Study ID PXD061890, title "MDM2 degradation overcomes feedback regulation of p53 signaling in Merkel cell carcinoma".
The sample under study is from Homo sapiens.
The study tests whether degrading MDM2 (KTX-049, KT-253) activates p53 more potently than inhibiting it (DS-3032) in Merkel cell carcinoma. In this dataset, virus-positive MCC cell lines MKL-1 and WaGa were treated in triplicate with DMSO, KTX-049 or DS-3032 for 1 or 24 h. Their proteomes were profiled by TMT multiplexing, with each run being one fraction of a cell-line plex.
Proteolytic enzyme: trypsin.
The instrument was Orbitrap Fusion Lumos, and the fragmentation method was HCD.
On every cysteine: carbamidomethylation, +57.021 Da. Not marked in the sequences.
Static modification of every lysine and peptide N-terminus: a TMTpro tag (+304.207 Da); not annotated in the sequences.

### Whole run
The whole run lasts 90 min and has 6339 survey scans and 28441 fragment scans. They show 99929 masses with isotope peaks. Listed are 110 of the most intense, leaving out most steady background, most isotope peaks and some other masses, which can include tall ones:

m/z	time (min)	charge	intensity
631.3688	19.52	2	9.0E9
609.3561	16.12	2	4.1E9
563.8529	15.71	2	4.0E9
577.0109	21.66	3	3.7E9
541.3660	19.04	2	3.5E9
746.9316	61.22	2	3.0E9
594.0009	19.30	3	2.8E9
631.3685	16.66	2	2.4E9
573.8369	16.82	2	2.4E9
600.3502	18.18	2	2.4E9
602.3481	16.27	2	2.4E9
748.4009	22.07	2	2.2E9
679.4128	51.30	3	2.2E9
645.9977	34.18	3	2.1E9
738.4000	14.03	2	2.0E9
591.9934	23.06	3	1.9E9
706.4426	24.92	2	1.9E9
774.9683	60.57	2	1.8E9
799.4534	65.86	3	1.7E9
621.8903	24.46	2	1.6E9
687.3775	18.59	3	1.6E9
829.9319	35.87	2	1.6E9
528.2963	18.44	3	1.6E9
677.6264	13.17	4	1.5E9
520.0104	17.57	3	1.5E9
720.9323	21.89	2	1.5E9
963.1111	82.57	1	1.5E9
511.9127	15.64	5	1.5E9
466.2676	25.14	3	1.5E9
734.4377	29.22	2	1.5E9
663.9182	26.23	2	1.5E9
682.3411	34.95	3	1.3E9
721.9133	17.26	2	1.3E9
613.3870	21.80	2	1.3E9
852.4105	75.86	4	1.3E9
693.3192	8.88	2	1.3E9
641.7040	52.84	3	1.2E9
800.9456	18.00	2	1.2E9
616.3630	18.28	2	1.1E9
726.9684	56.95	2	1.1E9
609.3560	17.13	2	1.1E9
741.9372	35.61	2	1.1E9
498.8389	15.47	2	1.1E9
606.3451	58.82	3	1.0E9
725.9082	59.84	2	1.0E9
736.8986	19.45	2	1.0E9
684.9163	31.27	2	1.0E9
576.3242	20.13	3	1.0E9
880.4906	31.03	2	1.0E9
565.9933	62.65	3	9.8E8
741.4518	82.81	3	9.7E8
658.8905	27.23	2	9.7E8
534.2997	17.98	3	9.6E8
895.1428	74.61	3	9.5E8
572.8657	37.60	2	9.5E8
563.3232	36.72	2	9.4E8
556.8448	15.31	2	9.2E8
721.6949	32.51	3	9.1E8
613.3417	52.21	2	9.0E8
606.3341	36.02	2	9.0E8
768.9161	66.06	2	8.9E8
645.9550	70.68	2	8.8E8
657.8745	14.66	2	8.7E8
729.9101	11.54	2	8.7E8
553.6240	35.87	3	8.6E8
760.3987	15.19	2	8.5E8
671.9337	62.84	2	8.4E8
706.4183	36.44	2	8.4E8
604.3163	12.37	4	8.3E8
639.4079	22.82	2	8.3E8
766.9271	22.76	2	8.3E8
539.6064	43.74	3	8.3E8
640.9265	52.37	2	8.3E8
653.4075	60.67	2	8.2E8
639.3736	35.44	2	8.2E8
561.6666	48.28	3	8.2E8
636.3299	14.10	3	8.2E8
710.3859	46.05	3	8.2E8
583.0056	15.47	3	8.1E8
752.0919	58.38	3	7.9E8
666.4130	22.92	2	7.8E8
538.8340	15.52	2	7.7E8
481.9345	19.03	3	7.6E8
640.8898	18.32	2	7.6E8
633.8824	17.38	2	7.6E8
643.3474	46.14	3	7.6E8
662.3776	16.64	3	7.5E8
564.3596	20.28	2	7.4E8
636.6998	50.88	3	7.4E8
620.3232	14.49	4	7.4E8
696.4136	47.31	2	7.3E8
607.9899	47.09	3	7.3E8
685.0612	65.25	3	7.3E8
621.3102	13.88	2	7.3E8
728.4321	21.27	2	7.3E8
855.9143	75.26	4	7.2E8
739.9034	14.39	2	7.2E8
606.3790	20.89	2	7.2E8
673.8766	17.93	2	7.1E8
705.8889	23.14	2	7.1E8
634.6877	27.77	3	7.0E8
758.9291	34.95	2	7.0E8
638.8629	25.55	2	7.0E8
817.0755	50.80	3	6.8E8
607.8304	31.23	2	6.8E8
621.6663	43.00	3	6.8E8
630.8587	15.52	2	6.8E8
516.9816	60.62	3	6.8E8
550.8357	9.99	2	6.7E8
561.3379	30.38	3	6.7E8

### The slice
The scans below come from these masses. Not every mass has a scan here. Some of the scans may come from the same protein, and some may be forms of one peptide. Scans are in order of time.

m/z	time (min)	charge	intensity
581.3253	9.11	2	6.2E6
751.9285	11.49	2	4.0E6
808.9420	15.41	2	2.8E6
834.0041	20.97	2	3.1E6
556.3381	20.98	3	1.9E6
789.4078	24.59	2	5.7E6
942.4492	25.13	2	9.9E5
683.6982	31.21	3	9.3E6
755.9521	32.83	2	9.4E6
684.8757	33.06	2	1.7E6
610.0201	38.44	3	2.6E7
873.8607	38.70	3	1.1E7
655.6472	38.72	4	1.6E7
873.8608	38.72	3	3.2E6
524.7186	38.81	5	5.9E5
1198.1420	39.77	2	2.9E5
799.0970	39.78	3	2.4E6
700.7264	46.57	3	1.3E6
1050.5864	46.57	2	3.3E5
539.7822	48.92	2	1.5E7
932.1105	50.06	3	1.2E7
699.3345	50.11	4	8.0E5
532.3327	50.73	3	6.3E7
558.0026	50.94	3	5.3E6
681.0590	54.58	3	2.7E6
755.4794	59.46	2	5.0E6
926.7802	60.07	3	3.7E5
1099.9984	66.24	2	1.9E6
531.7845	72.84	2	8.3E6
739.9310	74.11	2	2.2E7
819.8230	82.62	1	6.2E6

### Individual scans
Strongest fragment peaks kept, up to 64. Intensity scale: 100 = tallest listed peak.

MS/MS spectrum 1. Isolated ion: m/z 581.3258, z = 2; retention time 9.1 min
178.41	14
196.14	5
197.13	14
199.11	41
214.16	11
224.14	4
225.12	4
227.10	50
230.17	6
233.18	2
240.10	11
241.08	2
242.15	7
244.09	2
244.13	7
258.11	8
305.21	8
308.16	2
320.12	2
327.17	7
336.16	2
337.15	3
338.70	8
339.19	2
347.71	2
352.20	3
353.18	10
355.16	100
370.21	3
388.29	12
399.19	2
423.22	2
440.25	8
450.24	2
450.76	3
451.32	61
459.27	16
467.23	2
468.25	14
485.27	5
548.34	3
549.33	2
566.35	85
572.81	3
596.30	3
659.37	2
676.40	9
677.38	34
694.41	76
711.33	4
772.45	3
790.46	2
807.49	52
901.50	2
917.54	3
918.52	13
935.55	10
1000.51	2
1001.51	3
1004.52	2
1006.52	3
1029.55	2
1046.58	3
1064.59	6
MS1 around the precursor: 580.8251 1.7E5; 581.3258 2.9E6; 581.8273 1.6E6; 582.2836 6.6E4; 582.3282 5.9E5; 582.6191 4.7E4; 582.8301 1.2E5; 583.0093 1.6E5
Match: unassigned

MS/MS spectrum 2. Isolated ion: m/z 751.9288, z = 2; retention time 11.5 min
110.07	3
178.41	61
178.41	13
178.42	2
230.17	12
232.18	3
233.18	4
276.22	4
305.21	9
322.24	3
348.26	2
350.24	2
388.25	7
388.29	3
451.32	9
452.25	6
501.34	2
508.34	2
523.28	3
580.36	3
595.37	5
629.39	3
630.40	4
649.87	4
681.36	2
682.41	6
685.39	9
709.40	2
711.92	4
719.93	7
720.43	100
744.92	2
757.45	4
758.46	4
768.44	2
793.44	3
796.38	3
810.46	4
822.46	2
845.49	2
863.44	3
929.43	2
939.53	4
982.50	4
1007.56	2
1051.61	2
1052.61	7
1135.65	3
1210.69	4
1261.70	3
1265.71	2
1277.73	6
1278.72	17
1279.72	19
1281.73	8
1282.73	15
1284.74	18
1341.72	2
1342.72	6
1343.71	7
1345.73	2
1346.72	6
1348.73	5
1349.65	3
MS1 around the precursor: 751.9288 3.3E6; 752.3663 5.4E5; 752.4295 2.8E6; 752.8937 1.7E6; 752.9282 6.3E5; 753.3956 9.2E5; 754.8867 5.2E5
Match: unassigned

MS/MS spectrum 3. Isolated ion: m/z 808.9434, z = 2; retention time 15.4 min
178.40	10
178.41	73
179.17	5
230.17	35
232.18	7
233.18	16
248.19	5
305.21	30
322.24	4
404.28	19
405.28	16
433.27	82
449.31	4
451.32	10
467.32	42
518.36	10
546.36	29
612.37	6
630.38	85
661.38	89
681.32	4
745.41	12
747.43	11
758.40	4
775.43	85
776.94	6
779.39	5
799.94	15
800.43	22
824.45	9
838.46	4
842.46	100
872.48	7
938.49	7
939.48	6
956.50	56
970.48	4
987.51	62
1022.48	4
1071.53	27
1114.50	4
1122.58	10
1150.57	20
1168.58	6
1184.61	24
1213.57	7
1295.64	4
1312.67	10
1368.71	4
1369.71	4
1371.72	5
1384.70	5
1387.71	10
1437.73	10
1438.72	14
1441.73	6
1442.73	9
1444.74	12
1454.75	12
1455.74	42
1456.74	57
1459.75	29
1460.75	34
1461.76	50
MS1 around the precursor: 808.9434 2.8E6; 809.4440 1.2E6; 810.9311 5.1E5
Match: not identified

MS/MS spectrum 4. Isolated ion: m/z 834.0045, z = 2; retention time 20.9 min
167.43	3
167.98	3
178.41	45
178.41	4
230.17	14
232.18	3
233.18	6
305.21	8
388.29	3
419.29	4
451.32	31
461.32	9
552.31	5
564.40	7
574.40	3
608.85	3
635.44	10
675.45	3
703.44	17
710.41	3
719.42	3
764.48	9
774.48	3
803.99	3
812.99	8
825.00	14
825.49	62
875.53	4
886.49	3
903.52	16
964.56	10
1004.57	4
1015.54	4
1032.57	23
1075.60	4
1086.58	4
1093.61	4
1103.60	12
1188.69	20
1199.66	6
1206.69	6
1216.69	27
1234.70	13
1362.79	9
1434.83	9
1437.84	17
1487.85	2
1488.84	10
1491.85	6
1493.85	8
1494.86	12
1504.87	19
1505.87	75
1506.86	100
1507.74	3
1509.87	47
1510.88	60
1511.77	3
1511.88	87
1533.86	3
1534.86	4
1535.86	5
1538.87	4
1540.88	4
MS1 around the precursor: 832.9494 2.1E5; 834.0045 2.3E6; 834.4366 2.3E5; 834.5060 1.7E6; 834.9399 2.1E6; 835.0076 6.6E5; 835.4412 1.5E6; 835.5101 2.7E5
Match: RIEAEEAIK
Assignment confidence: 99%
Runners-up: none close
Protein: ELAV-like protein 2 (ELAVL2, Q12926) (or a close relative)
Identified fragments:
mz,ion
305.21,cleaved tag
451.32,y1
461.32,b1
552.31,b7(2+)
564.40,y2
574.40,b2
608.85,b8(2+)
635.44,y3
675.45,a3
703.44,b3
764.48,y4
774.48,b4
825.00,precursor-H2O(2+)
825.49,precursor-NH3(2+)
875.53,a5
886.49,b5-NH3
903.52,b5
964.56,y6
1004.57,a6
1015.54,b6-NH3
1032.57,b6
1075.60,y7-H2O
1086.58,b7-NH3
1093.61,y7
1103.60,b7
1188.69,y8-H2O
1199.66,b8-NH3
1206.69,y8
1216.69,b8

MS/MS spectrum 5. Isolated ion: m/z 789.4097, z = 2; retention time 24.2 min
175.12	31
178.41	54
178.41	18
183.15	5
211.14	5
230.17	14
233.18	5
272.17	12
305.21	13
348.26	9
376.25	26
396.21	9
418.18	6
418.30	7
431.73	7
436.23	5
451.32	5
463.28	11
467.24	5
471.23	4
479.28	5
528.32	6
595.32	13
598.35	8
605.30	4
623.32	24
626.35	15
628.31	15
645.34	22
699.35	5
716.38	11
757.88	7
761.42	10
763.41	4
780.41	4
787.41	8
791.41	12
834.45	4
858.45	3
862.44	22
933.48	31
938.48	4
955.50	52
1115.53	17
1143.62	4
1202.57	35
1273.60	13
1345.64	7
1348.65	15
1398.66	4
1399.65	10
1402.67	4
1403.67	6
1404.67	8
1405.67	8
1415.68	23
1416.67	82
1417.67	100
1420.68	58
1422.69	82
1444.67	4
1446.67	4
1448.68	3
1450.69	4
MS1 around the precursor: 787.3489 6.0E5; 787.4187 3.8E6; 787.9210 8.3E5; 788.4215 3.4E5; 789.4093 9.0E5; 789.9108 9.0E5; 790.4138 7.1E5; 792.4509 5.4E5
Match: ASCPAAAPLMER
Assignment confidence: 99%
Runners-up: none close
Protein: Phosphopantothenoylcysteine decarboxylase (PPCDC, Q96CD2)
Identified fragments:
mz,ion
175.12,y1
305.21,cleaved tag
348.26,a1
376.25,b1
418.18,y3-NH3
463.28,b2
471.23,internal PLME
595.32,a3
605.30,b3-H2O
623.32,b3
628.31,y5-NH3
645.34,y5
699.35,y6-NH3
716.38,y6
763.41,a5
780.41,precursor-H2O(2+)
787.41,y7
791.41,b5
834.45,a6
858.45,y8
862.44,b6
933.48,b7
938.48,y9-NH3
955.50,y9
1115.53,y10
1143.62,b9
1202.57,y11

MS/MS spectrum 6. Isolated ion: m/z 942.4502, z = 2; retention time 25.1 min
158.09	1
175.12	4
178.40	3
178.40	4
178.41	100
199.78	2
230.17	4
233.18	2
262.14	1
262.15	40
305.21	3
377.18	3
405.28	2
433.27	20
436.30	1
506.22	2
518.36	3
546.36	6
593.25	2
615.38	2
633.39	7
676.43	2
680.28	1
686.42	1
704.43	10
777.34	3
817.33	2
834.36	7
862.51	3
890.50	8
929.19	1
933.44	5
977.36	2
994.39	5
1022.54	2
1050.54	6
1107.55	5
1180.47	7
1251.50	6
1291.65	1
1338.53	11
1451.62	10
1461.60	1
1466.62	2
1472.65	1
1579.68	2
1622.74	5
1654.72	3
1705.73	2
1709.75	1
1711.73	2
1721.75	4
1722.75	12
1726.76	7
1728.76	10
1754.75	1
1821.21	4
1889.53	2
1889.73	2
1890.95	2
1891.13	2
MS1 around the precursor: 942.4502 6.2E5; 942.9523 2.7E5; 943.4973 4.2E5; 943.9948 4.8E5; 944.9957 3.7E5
Match: QLSAWCGPSSEDSR
Assignment confidence: 99%
Runners-up: none close
Protein: Ribonucleases P/MRP protein subunit POP1 (POP1, Q99575)
Identified fragments:
mz,ion
158.09,y1-NH3
175.12,y1
262.15,y2
305.21,cleaved tag
377.18,y3
405.28,a1
433.27,b1
506.22,y4
518.36,a2
546.36,b2
593.25,y5
615.38,b3-H2O
633.39,b3
676.43,a4
680.28,y6
686.42,b4-H2O
704.43,b4
777.34,y7
817.33,y8-NH3
834.36,y8
862.51,a5
890.50,b5
933.44,precursor-H2O(2+)
977.36,y9-NH3
994.39,y9
1022.54,a6
1050.54,b6
1107.55,b7
1180.47,y10
1251.50,y11
1291.65,b9
1338.53,y12
1451.62,y13
1622.74,b12

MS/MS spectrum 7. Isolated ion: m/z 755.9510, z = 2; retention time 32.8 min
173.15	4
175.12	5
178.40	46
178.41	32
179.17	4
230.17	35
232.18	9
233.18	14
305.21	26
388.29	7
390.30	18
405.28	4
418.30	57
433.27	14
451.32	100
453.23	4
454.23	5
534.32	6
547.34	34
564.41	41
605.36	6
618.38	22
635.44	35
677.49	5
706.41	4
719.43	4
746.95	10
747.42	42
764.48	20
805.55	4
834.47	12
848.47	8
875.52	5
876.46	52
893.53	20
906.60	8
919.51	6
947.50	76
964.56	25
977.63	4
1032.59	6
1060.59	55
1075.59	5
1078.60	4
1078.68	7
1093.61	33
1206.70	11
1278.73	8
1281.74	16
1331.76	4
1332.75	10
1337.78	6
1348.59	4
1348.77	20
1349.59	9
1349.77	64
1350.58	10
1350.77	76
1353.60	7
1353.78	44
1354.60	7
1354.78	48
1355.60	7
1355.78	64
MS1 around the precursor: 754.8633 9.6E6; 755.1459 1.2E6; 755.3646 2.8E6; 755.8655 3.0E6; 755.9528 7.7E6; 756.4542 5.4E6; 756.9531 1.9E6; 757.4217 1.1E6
Against scan 4, this peptide measures about 156.11 Da lighter. Recurring here: that scan's y1, y2, y3, y4, y6 and y7. Moved by the same mass: that scan's b2 to 418.30 (b1 here), b3 to 547.34 (b2 here), b4 to 618.38 (b3 here), b5 to 747.42 (b4 here), b6 to 876.46 (b5 here).
Match: IEAEEAIK
Assignment confidence: 99%
Runners-up: none close
Protein: ELAV-like protein 2 (ELAVL2, Q12926) (or a close relative)
Identified fragments:
mz,ion
305.21,cleaved tag
390.30,a1
418.30,b1
451.32,y1
547.34,b2
564.41,y2
618.38,b3
635.44,y3
719.43,a4
746.95,precursor-H2O(2+)
747.42,b4
764.48,y4
848.47,a5
875.52,y5-H2O
876.46,b5
893.53,y5
919.51,a6
947.50,b6
964.56,y6
1032.59,a7
1060.59,b7
1075.59,y7-H2O
1093.61,y7

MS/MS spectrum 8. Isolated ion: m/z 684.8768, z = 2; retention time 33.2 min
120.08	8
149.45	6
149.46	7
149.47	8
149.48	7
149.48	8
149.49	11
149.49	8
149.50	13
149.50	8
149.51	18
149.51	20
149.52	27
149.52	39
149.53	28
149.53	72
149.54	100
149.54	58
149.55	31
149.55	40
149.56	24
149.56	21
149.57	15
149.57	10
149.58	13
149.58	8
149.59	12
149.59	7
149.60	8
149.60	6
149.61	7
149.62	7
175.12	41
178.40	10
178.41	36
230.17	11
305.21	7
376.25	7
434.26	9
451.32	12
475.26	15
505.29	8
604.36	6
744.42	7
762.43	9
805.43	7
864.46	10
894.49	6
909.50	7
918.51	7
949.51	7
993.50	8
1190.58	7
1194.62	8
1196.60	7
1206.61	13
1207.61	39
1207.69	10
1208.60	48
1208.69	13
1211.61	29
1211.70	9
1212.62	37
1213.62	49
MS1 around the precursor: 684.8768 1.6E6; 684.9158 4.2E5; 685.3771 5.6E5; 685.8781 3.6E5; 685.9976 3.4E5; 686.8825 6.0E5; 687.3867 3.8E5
Match: AEVASFVADR
Assignment confidence: 90%
Runners-up: none close
Protein: SAC3 domain-containing protein 1 (SAC3D1, A6NKF1)
Identified fragments:
mz,ion
120.08,Imm-F
175.12,y1
305.21,cleaved tag
376.25,b1
505.29,b2
604.36,b3
744.42,b5-H2O
762.43,b5
864.46,y8
909.50,b6
993.50,y9

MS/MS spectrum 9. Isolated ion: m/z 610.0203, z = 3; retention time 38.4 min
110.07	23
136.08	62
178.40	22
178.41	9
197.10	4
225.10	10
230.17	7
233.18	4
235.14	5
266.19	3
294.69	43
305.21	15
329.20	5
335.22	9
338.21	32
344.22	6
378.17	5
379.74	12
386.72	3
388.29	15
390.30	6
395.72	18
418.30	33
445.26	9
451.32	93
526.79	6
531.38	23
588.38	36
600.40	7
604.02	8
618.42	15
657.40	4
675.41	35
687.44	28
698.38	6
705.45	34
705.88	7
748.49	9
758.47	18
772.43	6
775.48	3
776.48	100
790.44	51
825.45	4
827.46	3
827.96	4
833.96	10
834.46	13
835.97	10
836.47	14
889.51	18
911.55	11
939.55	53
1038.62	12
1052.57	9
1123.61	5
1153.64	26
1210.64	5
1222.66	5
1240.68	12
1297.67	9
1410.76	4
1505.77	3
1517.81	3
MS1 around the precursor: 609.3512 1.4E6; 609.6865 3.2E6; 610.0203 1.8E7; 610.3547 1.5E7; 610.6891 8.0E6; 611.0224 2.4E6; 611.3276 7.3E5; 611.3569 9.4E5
Match: LLSSAYVDSHK
Assignment confidence: 99%
Runners-up: none close
Protein: Small ribosomal subunit protein mS27 (MRPS27, Q92552)
Identified fragments:
mz,ion
110.07,Imm-H
136.08,Imm-Y
197.10,internal SH-CO
225.10,internal SH
294.69,y2(2+)
305.21,cleaved tag
329.20,y3-H2O(2+)
338.21,y3(2+)
378.17,internal YVD
386.72,y4-H2O(2+)
390.30,a1
395.72,y4(2+)
418.30,b1
445.26,y5(2+)
451.32,y1
526.79,y6(2+)
531.38,b2
588.38,y2
600.40,b3-H2O
604.02,precursor-H2O(3+)
618.42,b3
657.40,y3-H2O
675.41,y3
687.44,b4-H2O
705.45,b4
705.88,y10(2+)
748.49,a5
758.47,b5-H2O
772.43,y4-H2O
776.48,b5
790.44,y4
889.51,y5
911.55,a6
939.55,b6
1038.62,b7
1052.57,y6
1123.61,y7
1153.64,b8
1210.64,y8
1222.66,b9-H2O
1240.68,b9
1297.67,y9
1410.76,y10

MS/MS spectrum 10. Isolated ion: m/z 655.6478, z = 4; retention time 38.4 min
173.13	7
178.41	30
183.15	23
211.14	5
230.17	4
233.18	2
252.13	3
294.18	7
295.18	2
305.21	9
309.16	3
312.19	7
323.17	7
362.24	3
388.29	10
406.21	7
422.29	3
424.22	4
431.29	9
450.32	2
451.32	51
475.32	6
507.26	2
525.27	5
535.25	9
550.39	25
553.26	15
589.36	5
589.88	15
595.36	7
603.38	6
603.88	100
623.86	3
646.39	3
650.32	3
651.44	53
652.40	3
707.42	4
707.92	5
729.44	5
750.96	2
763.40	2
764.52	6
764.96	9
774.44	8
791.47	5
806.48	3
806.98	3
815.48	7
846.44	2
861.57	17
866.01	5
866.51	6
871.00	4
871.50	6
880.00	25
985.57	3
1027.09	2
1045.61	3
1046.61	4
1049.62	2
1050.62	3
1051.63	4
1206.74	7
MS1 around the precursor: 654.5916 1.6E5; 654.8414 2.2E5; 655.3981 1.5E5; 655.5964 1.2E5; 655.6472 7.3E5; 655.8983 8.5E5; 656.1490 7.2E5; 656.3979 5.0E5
Match: GLNGQKPPGATEPITVK
Assignment confidence: 99%
Runners-up: none close
Protein: ELAV-like protein 2 (ELAVL2, Q12926)
Identified fragments:
mz,ion
183.15,internal PI-CO
211.14,internal PI
252.13,internal PPG
294.18,internal PIT-H2O
305.21,cleaved tag
312.19,internal PIT
323.17,internal PPGA
362.24,b1
422.29,y5-H2O(2+)
424.22,internal PPGAT
431.29,y5(2+)
451.32,y1
475.32,b2
550.39,y2
553.26,internal PPGATE
589.36,b3
595.36,b6-NH3(2+)
603.88,b6(2+)
646.39,b4
651.44,y3
652.40,b7(2+)
707.42,y11(2+)
707.92,y11(2+) isotope
729.44,b9(2+)
764.52,y4
764.96,b10(2+)
774.44,b5
806.48,b11-H2O(2+)
806.98,b11-NH3(2+)
815.48,b11(2+)
861.57,y5
871.00,b12-H2O(2+)
871.50,b12-NH3(2+)
880.00,b12(2+)
1027.09,b15-NH3(2+)
1206.74,b6

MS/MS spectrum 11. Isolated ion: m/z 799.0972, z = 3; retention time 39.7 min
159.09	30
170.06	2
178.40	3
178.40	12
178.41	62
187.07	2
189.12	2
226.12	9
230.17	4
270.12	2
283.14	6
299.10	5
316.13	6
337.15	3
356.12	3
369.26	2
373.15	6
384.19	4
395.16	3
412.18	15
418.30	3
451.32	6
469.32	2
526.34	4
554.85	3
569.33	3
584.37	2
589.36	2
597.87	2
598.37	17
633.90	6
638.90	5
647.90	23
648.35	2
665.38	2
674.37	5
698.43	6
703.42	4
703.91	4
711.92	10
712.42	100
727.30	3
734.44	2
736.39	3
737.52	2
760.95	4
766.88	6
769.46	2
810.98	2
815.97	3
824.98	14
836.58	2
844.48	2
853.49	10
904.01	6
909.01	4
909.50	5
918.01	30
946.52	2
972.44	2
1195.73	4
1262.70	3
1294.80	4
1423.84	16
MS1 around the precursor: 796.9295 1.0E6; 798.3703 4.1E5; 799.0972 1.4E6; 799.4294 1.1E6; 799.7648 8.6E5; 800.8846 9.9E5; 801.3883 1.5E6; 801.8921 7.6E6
Match: KVTNGSVEPQGEWEGAV
Assignment confidence: 99%
Runners-up: none close
Protein: Protein GPR107 (GPR107, Q5VW38)
Identified fragments:
mz,ion
159.09,Imm-W
187.07,internal GE
189.12,y2
226.12,internal PQ
283.14,internal PQG
316.13,internal EW
369.26,b1(2+)
373.15,internal GEW
412.18,internal EPQG
469.32,b3(2+)
526.34,b4(2+)
554.85,b5(2+)
589.36,b6-H2O(2+)
598.37,b6(2+)
638.90,b7-H2O(2+)
647.90,b7(2+)
703.42,b8-H2O(2+)
703.91,b8-NH3(2+)
712.42,b8(2+)
727.30,internal PQGEWE
737.52,b1
760.95,b9(2+)
815.97,b10-H2O(2+)
824.98,b10(2+)
836.58,b2
844.48,b11-H2O(2+)
853.49,b11(2+)
909.01,b12-H2O(2+)
909.50,b12-NH3(2+)
918.01,b12(2+)
972.44,y9
1195.73,b6
1294.80,b7
1423.84,b8

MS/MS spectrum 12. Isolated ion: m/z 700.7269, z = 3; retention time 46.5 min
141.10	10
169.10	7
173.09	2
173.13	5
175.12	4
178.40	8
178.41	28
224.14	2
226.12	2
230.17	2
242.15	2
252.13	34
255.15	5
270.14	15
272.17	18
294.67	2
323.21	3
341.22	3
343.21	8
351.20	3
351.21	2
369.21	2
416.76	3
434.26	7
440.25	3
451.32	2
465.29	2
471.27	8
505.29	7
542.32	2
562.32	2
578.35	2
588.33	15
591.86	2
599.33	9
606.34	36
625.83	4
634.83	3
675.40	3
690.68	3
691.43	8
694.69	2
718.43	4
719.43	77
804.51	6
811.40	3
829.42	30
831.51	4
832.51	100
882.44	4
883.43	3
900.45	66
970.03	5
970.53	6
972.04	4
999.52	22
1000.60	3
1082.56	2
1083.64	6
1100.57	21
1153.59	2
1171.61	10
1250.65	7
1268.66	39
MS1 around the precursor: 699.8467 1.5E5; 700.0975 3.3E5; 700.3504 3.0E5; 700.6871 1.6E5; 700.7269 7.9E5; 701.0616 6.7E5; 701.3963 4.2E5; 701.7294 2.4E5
Match: EATLLPATVAETQQAPR
Assignment confidence: 99%
Runners-up: none close
Protein: Protein Shroom3 (SHROOM3, Q8TF72)
Identified fragments:
mz,ion
141.10,internal PA-CO
169.10,internal PA
173.09,internal AT
175.12,y1
252.13,internal PAT-H2O
255.15,y2-NH3
270.14,internal PAT
272.17,y2
343.21,y3
369.21,internal PATV
434.26,b1
440.25,internal PATVA
471.27,y4
505.29,b2
578.35,a3
588.33,b3-H2O
599.33,y5
606.34,b3
625.83,y12-H2O(2+)
634.83,y12(2+)
691.43,a4
719.43,b4
804.51,a5
811.40,y7-H2O
829.42,y7
832.51,b5
882.44,y8-H2O
883.43,y8-NH3
900.45,y8
999.52,y9
1000.60,b7
1082.56,y10-H2O
1083.64,b8-H2O
1100.57,y10
1153.59,y11-H2O
1171.61,y11
1250.65,y12-H2O
1268.66,y12

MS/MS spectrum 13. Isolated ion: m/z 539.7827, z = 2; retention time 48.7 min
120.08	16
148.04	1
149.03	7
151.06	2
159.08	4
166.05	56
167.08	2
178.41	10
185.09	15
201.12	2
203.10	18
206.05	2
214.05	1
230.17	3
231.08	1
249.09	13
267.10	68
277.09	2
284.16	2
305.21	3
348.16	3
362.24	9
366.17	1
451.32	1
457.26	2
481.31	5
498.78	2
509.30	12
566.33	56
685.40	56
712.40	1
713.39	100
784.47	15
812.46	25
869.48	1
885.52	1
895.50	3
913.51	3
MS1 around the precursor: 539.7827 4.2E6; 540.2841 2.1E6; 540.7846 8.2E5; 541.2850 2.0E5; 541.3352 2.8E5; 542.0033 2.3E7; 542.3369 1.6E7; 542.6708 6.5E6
Match: GFGFVTM[Oxidation]
Assignment confidence: 99%
Runners-up: none close
Protein: ELAV-like protein 2 (ELAVL2, Q12926) (or a close relative)
Identified fragments:
mz,ion
120.08,Imm-F
148.04,y1-H2O
166.05,y1
201.12,internal VT
203.10,y2-CH4SO
249.09,y2-H2O
267.10,y2
305.21,cleaved tag
348.16,y3-H2O
362.24,b1
366.17,y3
481.31,a2
509.30,b2
566.33,b3
685.40,a4
713.39,b4
784.47,a5
812.46,b5
885.52,a6
895.50,b6-H2O
913.51,b6

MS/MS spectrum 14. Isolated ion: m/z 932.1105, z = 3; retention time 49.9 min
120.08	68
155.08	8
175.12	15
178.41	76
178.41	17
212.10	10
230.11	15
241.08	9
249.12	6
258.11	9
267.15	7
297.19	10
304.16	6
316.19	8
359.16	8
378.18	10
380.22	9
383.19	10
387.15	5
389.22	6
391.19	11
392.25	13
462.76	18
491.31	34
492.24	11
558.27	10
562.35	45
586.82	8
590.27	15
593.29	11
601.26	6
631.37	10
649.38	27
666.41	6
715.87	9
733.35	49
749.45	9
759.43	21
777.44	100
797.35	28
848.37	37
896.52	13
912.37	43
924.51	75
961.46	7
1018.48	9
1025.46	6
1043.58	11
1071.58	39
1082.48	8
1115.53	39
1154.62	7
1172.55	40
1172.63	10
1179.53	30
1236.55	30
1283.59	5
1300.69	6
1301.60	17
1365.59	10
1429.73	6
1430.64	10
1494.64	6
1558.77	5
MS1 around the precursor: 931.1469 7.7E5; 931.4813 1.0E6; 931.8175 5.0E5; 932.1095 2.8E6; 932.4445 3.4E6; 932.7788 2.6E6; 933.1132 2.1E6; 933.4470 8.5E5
Match: SVASQFFTQEEGPGIDGM[Oxidation]TTSER
Assignment confidence: 99%
Runners-up: none close
Protein: Symplekin (SYMPK, Q92797)
Identified fragments:
mz,ion
120.08,Imm-F
155.08,internal GP
175.12,y1
212.10,internal GPG
230.11,internal TQ
249.12,internal FT
258.11,internal QE
304.16,y2
359.16,internal TQE
383.19,internal PGID
387.15,internal QEE
391.19,y3
392.25,b1
491.31,b2
492.24,y4
558.27,y11-CH4SO(2+)
562.35,b3
590.27,y11(2+)
593.29,y5
631.37,b4-H2O
649.38,b4
733.35,y7-CH4SO
749.45,a5
759.43,b5-H2O
777.44,b5
797.35,y7
848.37,y8-CH4SO
896.52,a6
912.37,y8
924.51,b6
961.46,y9-CH4SO
1018.48,y10-CH4SO
1025.46,y9
1043.58,a7
1071.58,b7
1082.48,y10
1115.53,y11-CH4SO
1154.62,b8-H2O
1172.55,y12-CH4SO
1172.63,b8
1179.53,y11
1236.55,y12
1300.69,b9
1301.60,y13-CH4SO
1365.59,y13
1429.73,b10
1430.64,y14-CH4SO
1494.64,y14
1558.77,b11

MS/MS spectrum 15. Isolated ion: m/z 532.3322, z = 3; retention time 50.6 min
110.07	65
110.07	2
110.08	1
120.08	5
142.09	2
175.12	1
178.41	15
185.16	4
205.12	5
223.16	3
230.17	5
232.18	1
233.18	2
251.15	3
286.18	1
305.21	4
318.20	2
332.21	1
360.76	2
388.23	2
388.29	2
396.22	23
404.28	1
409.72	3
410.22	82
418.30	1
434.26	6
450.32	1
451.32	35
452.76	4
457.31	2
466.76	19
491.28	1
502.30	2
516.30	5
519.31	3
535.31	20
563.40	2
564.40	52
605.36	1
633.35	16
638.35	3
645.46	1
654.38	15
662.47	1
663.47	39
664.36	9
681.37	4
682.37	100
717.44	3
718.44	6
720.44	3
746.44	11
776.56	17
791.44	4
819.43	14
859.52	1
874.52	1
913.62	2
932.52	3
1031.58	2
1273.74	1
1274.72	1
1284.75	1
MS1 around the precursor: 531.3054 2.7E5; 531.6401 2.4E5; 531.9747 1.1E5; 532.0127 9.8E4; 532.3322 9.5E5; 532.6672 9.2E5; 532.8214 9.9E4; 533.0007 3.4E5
Match: ETFHLVLK
Assignment confidence: 99%
Runners-up: none close
Protein: AP-3 complex subunit sigma-2 (AP3S2, P59780) (or a close relative)
Identified fragments:
mz,ion
110.07,Imm-H
120.08,Imm-F
223.16,internal HL-CO
251.15,internal HL
305.21,cleaved tag
410.22,b4(2+)
434.26,b1
451.32,y1
457.31,y5(2+)
466.76,b5(2+)
516.30,b6(2+)
535.31,b2
564.40,y2
645.46,y3-H2O
654.38,a3
663.47,y3
664.36,b3-H2O
682.37,b3
776.56,y4
791.44,a4
819.43,b4
913.62,y5
932.52,b5
1031.58,b6

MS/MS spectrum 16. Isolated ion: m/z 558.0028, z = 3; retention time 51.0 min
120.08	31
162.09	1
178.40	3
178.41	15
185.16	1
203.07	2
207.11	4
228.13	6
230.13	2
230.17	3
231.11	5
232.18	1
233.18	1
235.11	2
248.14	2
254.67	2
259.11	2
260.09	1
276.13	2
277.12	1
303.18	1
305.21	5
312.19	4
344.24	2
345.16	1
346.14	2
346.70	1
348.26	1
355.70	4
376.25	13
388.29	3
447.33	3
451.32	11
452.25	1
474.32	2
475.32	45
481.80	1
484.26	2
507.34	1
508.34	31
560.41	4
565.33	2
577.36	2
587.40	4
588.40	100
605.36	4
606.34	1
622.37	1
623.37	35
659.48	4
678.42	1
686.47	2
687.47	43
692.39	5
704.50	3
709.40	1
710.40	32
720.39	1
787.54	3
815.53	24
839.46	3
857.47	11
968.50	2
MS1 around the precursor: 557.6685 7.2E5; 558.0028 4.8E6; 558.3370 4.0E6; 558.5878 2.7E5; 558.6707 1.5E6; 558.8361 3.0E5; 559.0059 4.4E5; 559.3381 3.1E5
Match: none found

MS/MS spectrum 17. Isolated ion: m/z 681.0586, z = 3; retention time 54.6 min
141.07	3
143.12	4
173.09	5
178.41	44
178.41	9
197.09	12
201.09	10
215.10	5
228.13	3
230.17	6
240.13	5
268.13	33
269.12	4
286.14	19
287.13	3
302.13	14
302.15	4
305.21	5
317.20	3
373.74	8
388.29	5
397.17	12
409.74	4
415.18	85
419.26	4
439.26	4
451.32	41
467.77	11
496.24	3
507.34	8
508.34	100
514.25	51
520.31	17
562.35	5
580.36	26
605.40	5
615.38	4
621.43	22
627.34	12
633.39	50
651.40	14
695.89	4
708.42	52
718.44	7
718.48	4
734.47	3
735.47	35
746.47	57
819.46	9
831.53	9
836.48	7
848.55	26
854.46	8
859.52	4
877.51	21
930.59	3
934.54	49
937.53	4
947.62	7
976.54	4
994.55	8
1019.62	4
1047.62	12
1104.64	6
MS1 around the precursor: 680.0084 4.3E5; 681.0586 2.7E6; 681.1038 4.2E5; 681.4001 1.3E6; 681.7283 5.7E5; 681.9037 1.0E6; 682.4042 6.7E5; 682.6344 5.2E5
Match: NTLIMGLGTQGAEK
Assignment confidence: 99%
Runners-up: none close
Protein: E3 ubiquitin-protein ligase MIB1 (MIB1, Q86YT6)
Identified fragments:
mz,ion
228.13,internal GLG
269.12,internal GTQ-H2O
287.13,internal GTQ
302.15,internal IMG
305.21,cleaved tag
317.20,y3-H2O(2+)
409.74,y5-H2O(2+)
419.26,b1
451.32,y1
520.31,b2
562.35,y2-H2O
580.36,y2
605.40,a3
615.38,b3-H2O
633.39,b3
651.40,y3
695.89,y11-H2O(2+)
708.42,y4
718.48,a4
746.47,b4
819.46,y5-NH3
836.48,y5
877.51,b5
934.54,b6
937.53,y6
976.54,y7-H2O
994.55,y7
1019.62,a7
1047.62,b7
1104.64,b8

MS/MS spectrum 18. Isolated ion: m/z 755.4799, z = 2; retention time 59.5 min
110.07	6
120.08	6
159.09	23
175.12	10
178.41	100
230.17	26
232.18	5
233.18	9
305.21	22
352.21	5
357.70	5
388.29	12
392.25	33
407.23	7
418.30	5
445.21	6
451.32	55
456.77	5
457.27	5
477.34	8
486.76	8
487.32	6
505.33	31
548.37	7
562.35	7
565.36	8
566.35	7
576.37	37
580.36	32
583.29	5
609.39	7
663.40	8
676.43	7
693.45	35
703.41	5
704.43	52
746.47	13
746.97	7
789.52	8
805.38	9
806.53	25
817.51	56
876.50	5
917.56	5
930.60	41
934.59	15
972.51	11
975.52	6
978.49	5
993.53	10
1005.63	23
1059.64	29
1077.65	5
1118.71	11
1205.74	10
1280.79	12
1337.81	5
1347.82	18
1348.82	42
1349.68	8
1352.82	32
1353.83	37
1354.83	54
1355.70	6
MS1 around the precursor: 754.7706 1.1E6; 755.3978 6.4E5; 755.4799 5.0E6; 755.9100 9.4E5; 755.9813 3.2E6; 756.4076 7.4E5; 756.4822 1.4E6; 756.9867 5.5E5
Match: SIAQLIEK
Assignment confidence: 99%
Runners-up: none close
Protein: Protein CIP2A (CIP2A, Q8TCG1)
Identified fragments:
mz,ion
305.21,cleaved tag
392.25,b1
451.32,y1
477.34,a2
487.32,b2-H2O
505.33,b2
548.37,a3
562.35,y2-H2O
576.37,b3
580.36,y2
676.43,a4
693.45,y3
704.43,b4
746.47,precursor-H2O(2+)
746.97,precursor-NH3(2+)
789.52,a5
806.53,y4
817.51,b5
917.56,y5-NH3
930.60,b6
934.59,y5
1005.63,y6
1059.64,b7
1118.71,y7

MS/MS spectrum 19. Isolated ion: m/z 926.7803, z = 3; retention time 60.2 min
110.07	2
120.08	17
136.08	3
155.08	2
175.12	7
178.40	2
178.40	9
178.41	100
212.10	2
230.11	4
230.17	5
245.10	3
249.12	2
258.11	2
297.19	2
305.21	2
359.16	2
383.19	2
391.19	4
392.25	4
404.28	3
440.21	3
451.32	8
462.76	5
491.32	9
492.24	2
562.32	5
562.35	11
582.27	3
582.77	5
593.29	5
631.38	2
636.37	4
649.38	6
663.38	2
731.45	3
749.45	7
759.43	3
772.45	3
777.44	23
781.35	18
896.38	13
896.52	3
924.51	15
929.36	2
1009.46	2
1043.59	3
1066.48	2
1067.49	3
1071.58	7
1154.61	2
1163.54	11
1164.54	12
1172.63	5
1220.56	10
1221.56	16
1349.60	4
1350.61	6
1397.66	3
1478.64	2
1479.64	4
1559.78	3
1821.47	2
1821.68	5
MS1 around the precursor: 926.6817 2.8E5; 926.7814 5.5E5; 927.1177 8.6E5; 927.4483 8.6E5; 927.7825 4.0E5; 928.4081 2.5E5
Compared with scan 14, this peptide measures about 15.99 Da lighter. Recurring here: scan 14's b5, b6, b7, b8, y1, y3, y4 and y5. Shifted by that mass: scan 14's y7 to 781.35, y8 to 896.38, y9 to 1009.46, y10 to 1066.48, y11 to 1163.54.
Match: SVASQFFTQEEGPGIDGMTTSER
Assignment confidence: 99%
Runners-up: none close
Protein: Symplekin (SYMPK, Q92797)
Identified fragments:
mz,ion
120.08,Imm-F
155.08,internal GP
175.12,y1
212.10,internal GPG
230.11,internal TQ
249.12,internal FT
258.11,internal QE
305.21,cleaved tag
359.16,internal TQE
383.19,internal PGID
391.19,y3
392.25,b1
440.21,internal PGIDG
491.32,b2
492.24,y4
562.35,b3
582.27,y11(2+)
593.29,y5
631.38,b4-H2O
649.38,b4
749.45,a5
759.43,b5-H2O
777.44,b5
781.35,y7
896.38,y8
896.52,a6
924.51,b6
1009.46,y9
1043.59,a7
1066.48,y10
1067.49,y10 isotope
1071.58,b7
1154.61,b8-H2O
1163.54,y11
1164.54,y11 isotope
1172.63,b8
1220.56,y12
1349.60,y13
1350.61,y13 isotope
1478.64,y14

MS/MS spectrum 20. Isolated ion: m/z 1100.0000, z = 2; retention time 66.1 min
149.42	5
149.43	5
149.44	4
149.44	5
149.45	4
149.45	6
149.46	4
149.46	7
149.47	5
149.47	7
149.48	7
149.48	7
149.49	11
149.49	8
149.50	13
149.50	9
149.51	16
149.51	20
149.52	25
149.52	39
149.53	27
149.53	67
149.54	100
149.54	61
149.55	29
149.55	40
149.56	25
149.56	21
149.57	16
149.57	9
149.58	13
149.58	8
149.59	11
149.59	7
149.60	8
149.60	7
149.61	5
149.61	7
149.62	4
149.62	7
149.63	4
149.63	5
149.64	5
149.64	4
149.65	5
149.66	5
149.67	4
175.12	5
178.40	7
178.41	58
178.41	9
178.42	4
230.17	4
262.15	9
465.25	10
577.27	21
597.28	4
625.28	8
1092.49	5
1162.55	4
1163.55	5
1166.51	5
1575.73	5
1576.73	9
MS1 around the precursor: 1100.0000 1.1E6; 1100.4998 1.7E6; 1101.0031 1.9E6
Match: CCPWEQLTQDWESR
Assignment confidence: 80%
Runners-up: none close
Protein: Ribonucleases P/MRP protein subunit POP1 (POP1, Q99575), if the peptide is right
Identified fragments:
mz,ion
175.12,y1
262.15,y2
465.25,b1
577.27,y4
597.28,a2
625.28,b2
1162.55,y9
1163.55,y9 isotope

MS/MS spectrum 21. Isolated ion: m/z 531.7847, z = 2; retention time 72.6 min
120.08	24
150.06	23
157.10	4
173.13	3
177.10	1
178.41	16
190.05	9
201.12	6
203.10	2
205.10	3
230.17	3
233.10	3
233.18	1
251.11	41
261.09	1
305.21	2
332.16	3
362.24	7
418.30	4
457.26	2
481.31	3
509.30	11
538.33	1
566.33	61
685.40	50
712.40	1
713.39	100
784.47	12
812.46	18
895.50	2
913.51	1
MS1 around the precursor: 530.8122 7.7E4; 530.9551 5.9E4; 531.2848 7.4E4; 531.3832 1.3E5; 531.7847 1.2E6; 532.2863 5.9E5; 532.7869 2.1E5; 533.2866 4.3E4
Compared with scan 13, this peptide measures about 16.00 Da lighter. Recurring here: scan 13's b1, b2, b3, b4, b5 and b6. Shifted by that mass: that scan's y1 to 150.06, y2 to 251.11.
Match: GFGFVTM
Assignment confidence: 99%
Runners-up: none close
Protein: ELAV-like protein 2 (ELAVL2, Q12926) (or a close relative)
Identified fragments:
mz,ion
120.08,Imm-F
150.06,y1
173.13,internal VT-CO
201.12,internal VT
233.10,y2-H2O
251.11,y2
305.21,cleaved tag
332.16,y3-H2O
362.24,b1
481.31,a2
509.30,b2
538.33,a3
566.33,b3
685.40,a4
713.39,b4
784.47,a5
812.46,b5
895.50,b6-H2O
913.51,b6

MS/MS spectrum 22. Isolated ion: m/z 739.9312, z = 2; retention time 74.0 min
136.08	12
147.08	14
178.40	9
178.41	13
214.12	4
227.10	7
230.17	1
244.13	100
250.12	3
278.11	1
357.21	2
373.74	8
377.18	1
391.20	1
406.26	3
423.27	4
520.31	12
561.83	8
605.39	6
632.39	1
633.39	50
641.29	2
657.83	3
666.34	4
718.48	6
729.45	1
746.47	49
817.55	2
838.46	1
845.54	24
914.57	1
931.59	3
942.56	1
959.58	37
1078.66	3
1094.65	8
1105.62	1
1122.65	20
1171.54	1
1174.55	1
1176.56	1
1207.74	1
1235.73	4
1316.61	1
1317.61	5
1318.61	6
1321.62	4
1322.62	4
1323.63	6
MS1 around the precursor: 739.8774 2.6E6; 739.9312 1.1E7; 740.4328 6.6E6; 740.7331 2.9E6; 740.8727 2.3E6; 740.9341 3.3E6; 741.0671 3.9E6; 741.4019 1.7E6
Match: TNLIVNYLPQ
Assignment confidence: 99%
Runners-up: none close
Protein: ELAV-like protein 2 (ELAVL2, Q12926) (or a close relative)
Identified fragments:
mz,ion
136.08,Imm-Y
147.08,y1
214.12,internal VN
227.10,y2-NH3
244.13,y2
250.12,internal NY-CO
278.11,internal NY
357.21,y3
377.18,internal VNY
391.20,internal NYL
406.26,b1
520.31,b2
605.39,a3
633.39,b3
718.48,a4
729.45,b4-NH3
746.47,b4
817.55,a5
845.54,b5
931.59,a6
942.56,b6-NH3
959.58,b6
1094.65,a7
1105.62,b7-NH3
1122.65,b7
1207.74,a8
1235.73,b8

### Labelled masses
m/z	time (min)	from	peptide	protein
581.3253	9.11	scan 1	unassigned	-
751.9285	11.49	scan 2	unassigned	-
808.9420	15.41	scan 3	unassigned	-
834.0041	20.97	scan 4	RIEAEEAIK	ELAVL2 (or a close relative)
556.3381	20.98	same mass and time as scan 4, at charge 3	RIEAEEAIK	ELAVL2 (or a close relative)
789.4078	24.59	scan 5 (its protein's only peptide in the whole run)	ASCPAAAPLMER	PPCDC (rests on one peptide)
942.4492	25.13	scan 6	QLSAWCGPSSEDSR	POP1
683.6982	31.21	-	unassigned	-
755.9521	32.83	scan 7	IEAEEAIK	ELAVL2 (or a close relative)
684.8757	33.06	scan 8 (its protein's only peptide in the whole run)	AEVASFVADR	SAC3D1 (rests on one peptide)
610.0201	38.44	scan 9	LLSSAYVDSHK	MRPS27
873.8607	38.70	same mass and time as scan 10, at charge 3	GLNGQKPPGATEPITVK	ELAVL2
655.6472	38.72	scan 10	GLNGQKPPGATEPITVK	ELAVL2
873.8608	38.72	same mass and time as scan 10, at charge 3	GLNGQKPPGATEPITVK	ELAVL2
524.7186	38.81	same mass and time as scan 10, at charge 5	GLNGQKPPGATEPITVK	ELAVL2
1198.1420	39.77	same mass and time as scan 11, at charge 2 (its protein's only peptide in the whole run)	KVTNGSVEPQGEWEGAV	GPR107 (rests on one peptide)
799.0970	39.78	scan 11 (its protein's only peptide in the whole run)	KVTNGSVEPQGEWEGAV	GPR107 (rests on one peptide)
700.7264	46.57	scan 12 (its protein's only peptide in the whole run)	EATLLPATVAETQQAPR	SHROOM3 (rests on one peptide)
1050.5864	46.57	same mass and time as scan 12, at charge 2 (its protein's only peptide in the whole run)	EATLLPATVAETQQAPR	SHROOM3 (rests on one peptide)
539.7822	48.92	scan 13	GFGFVTM[Oxidation]	ELAVL2 (or a close relative)
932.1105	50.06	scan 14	SVASQFFTQEEGPGIDGM[Oxidation]TTSER	SYMPK
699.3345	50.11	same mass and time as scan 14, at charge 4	SVASQFFTQEEGPGIDGM[Oxidation]TTSER	SYMPK
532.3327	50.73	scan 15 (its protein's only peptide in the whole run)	ETFHLVLK	AP3S2 (or a close relative) (rests on one peptide)
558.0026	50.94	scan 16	unassigned	-
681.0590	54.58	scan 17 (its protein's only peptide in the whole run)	NTLIMGLGTQGAEK	MIB1 (rests on one peptide)
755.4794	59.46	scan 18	SIAQLIEK	CIP2A
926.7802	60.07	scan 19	SVASQFFTQEEGPGIDGMTTSER	SYMPK
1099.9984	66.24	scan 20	CCPWEQLTQDWESR (uncertain)	POP1, if the peptide is right
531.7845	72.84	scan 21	GFGFVTM	ELAVL2 (or a close relative)
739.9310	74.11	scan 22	TNLIVNYLPQ	ELAVL2 (or a close relative)
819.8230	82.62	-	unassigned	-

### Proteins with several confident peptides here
- Scans 4, 7, 10, 13, 21 and 22: 5 peptides of ELAV-like protein 2 (ELAVL2, Q12926). These scans cover residues 39-48, 176-201 and 318-324 of its 359 residues. 4 of the peptides could also come from a close relative.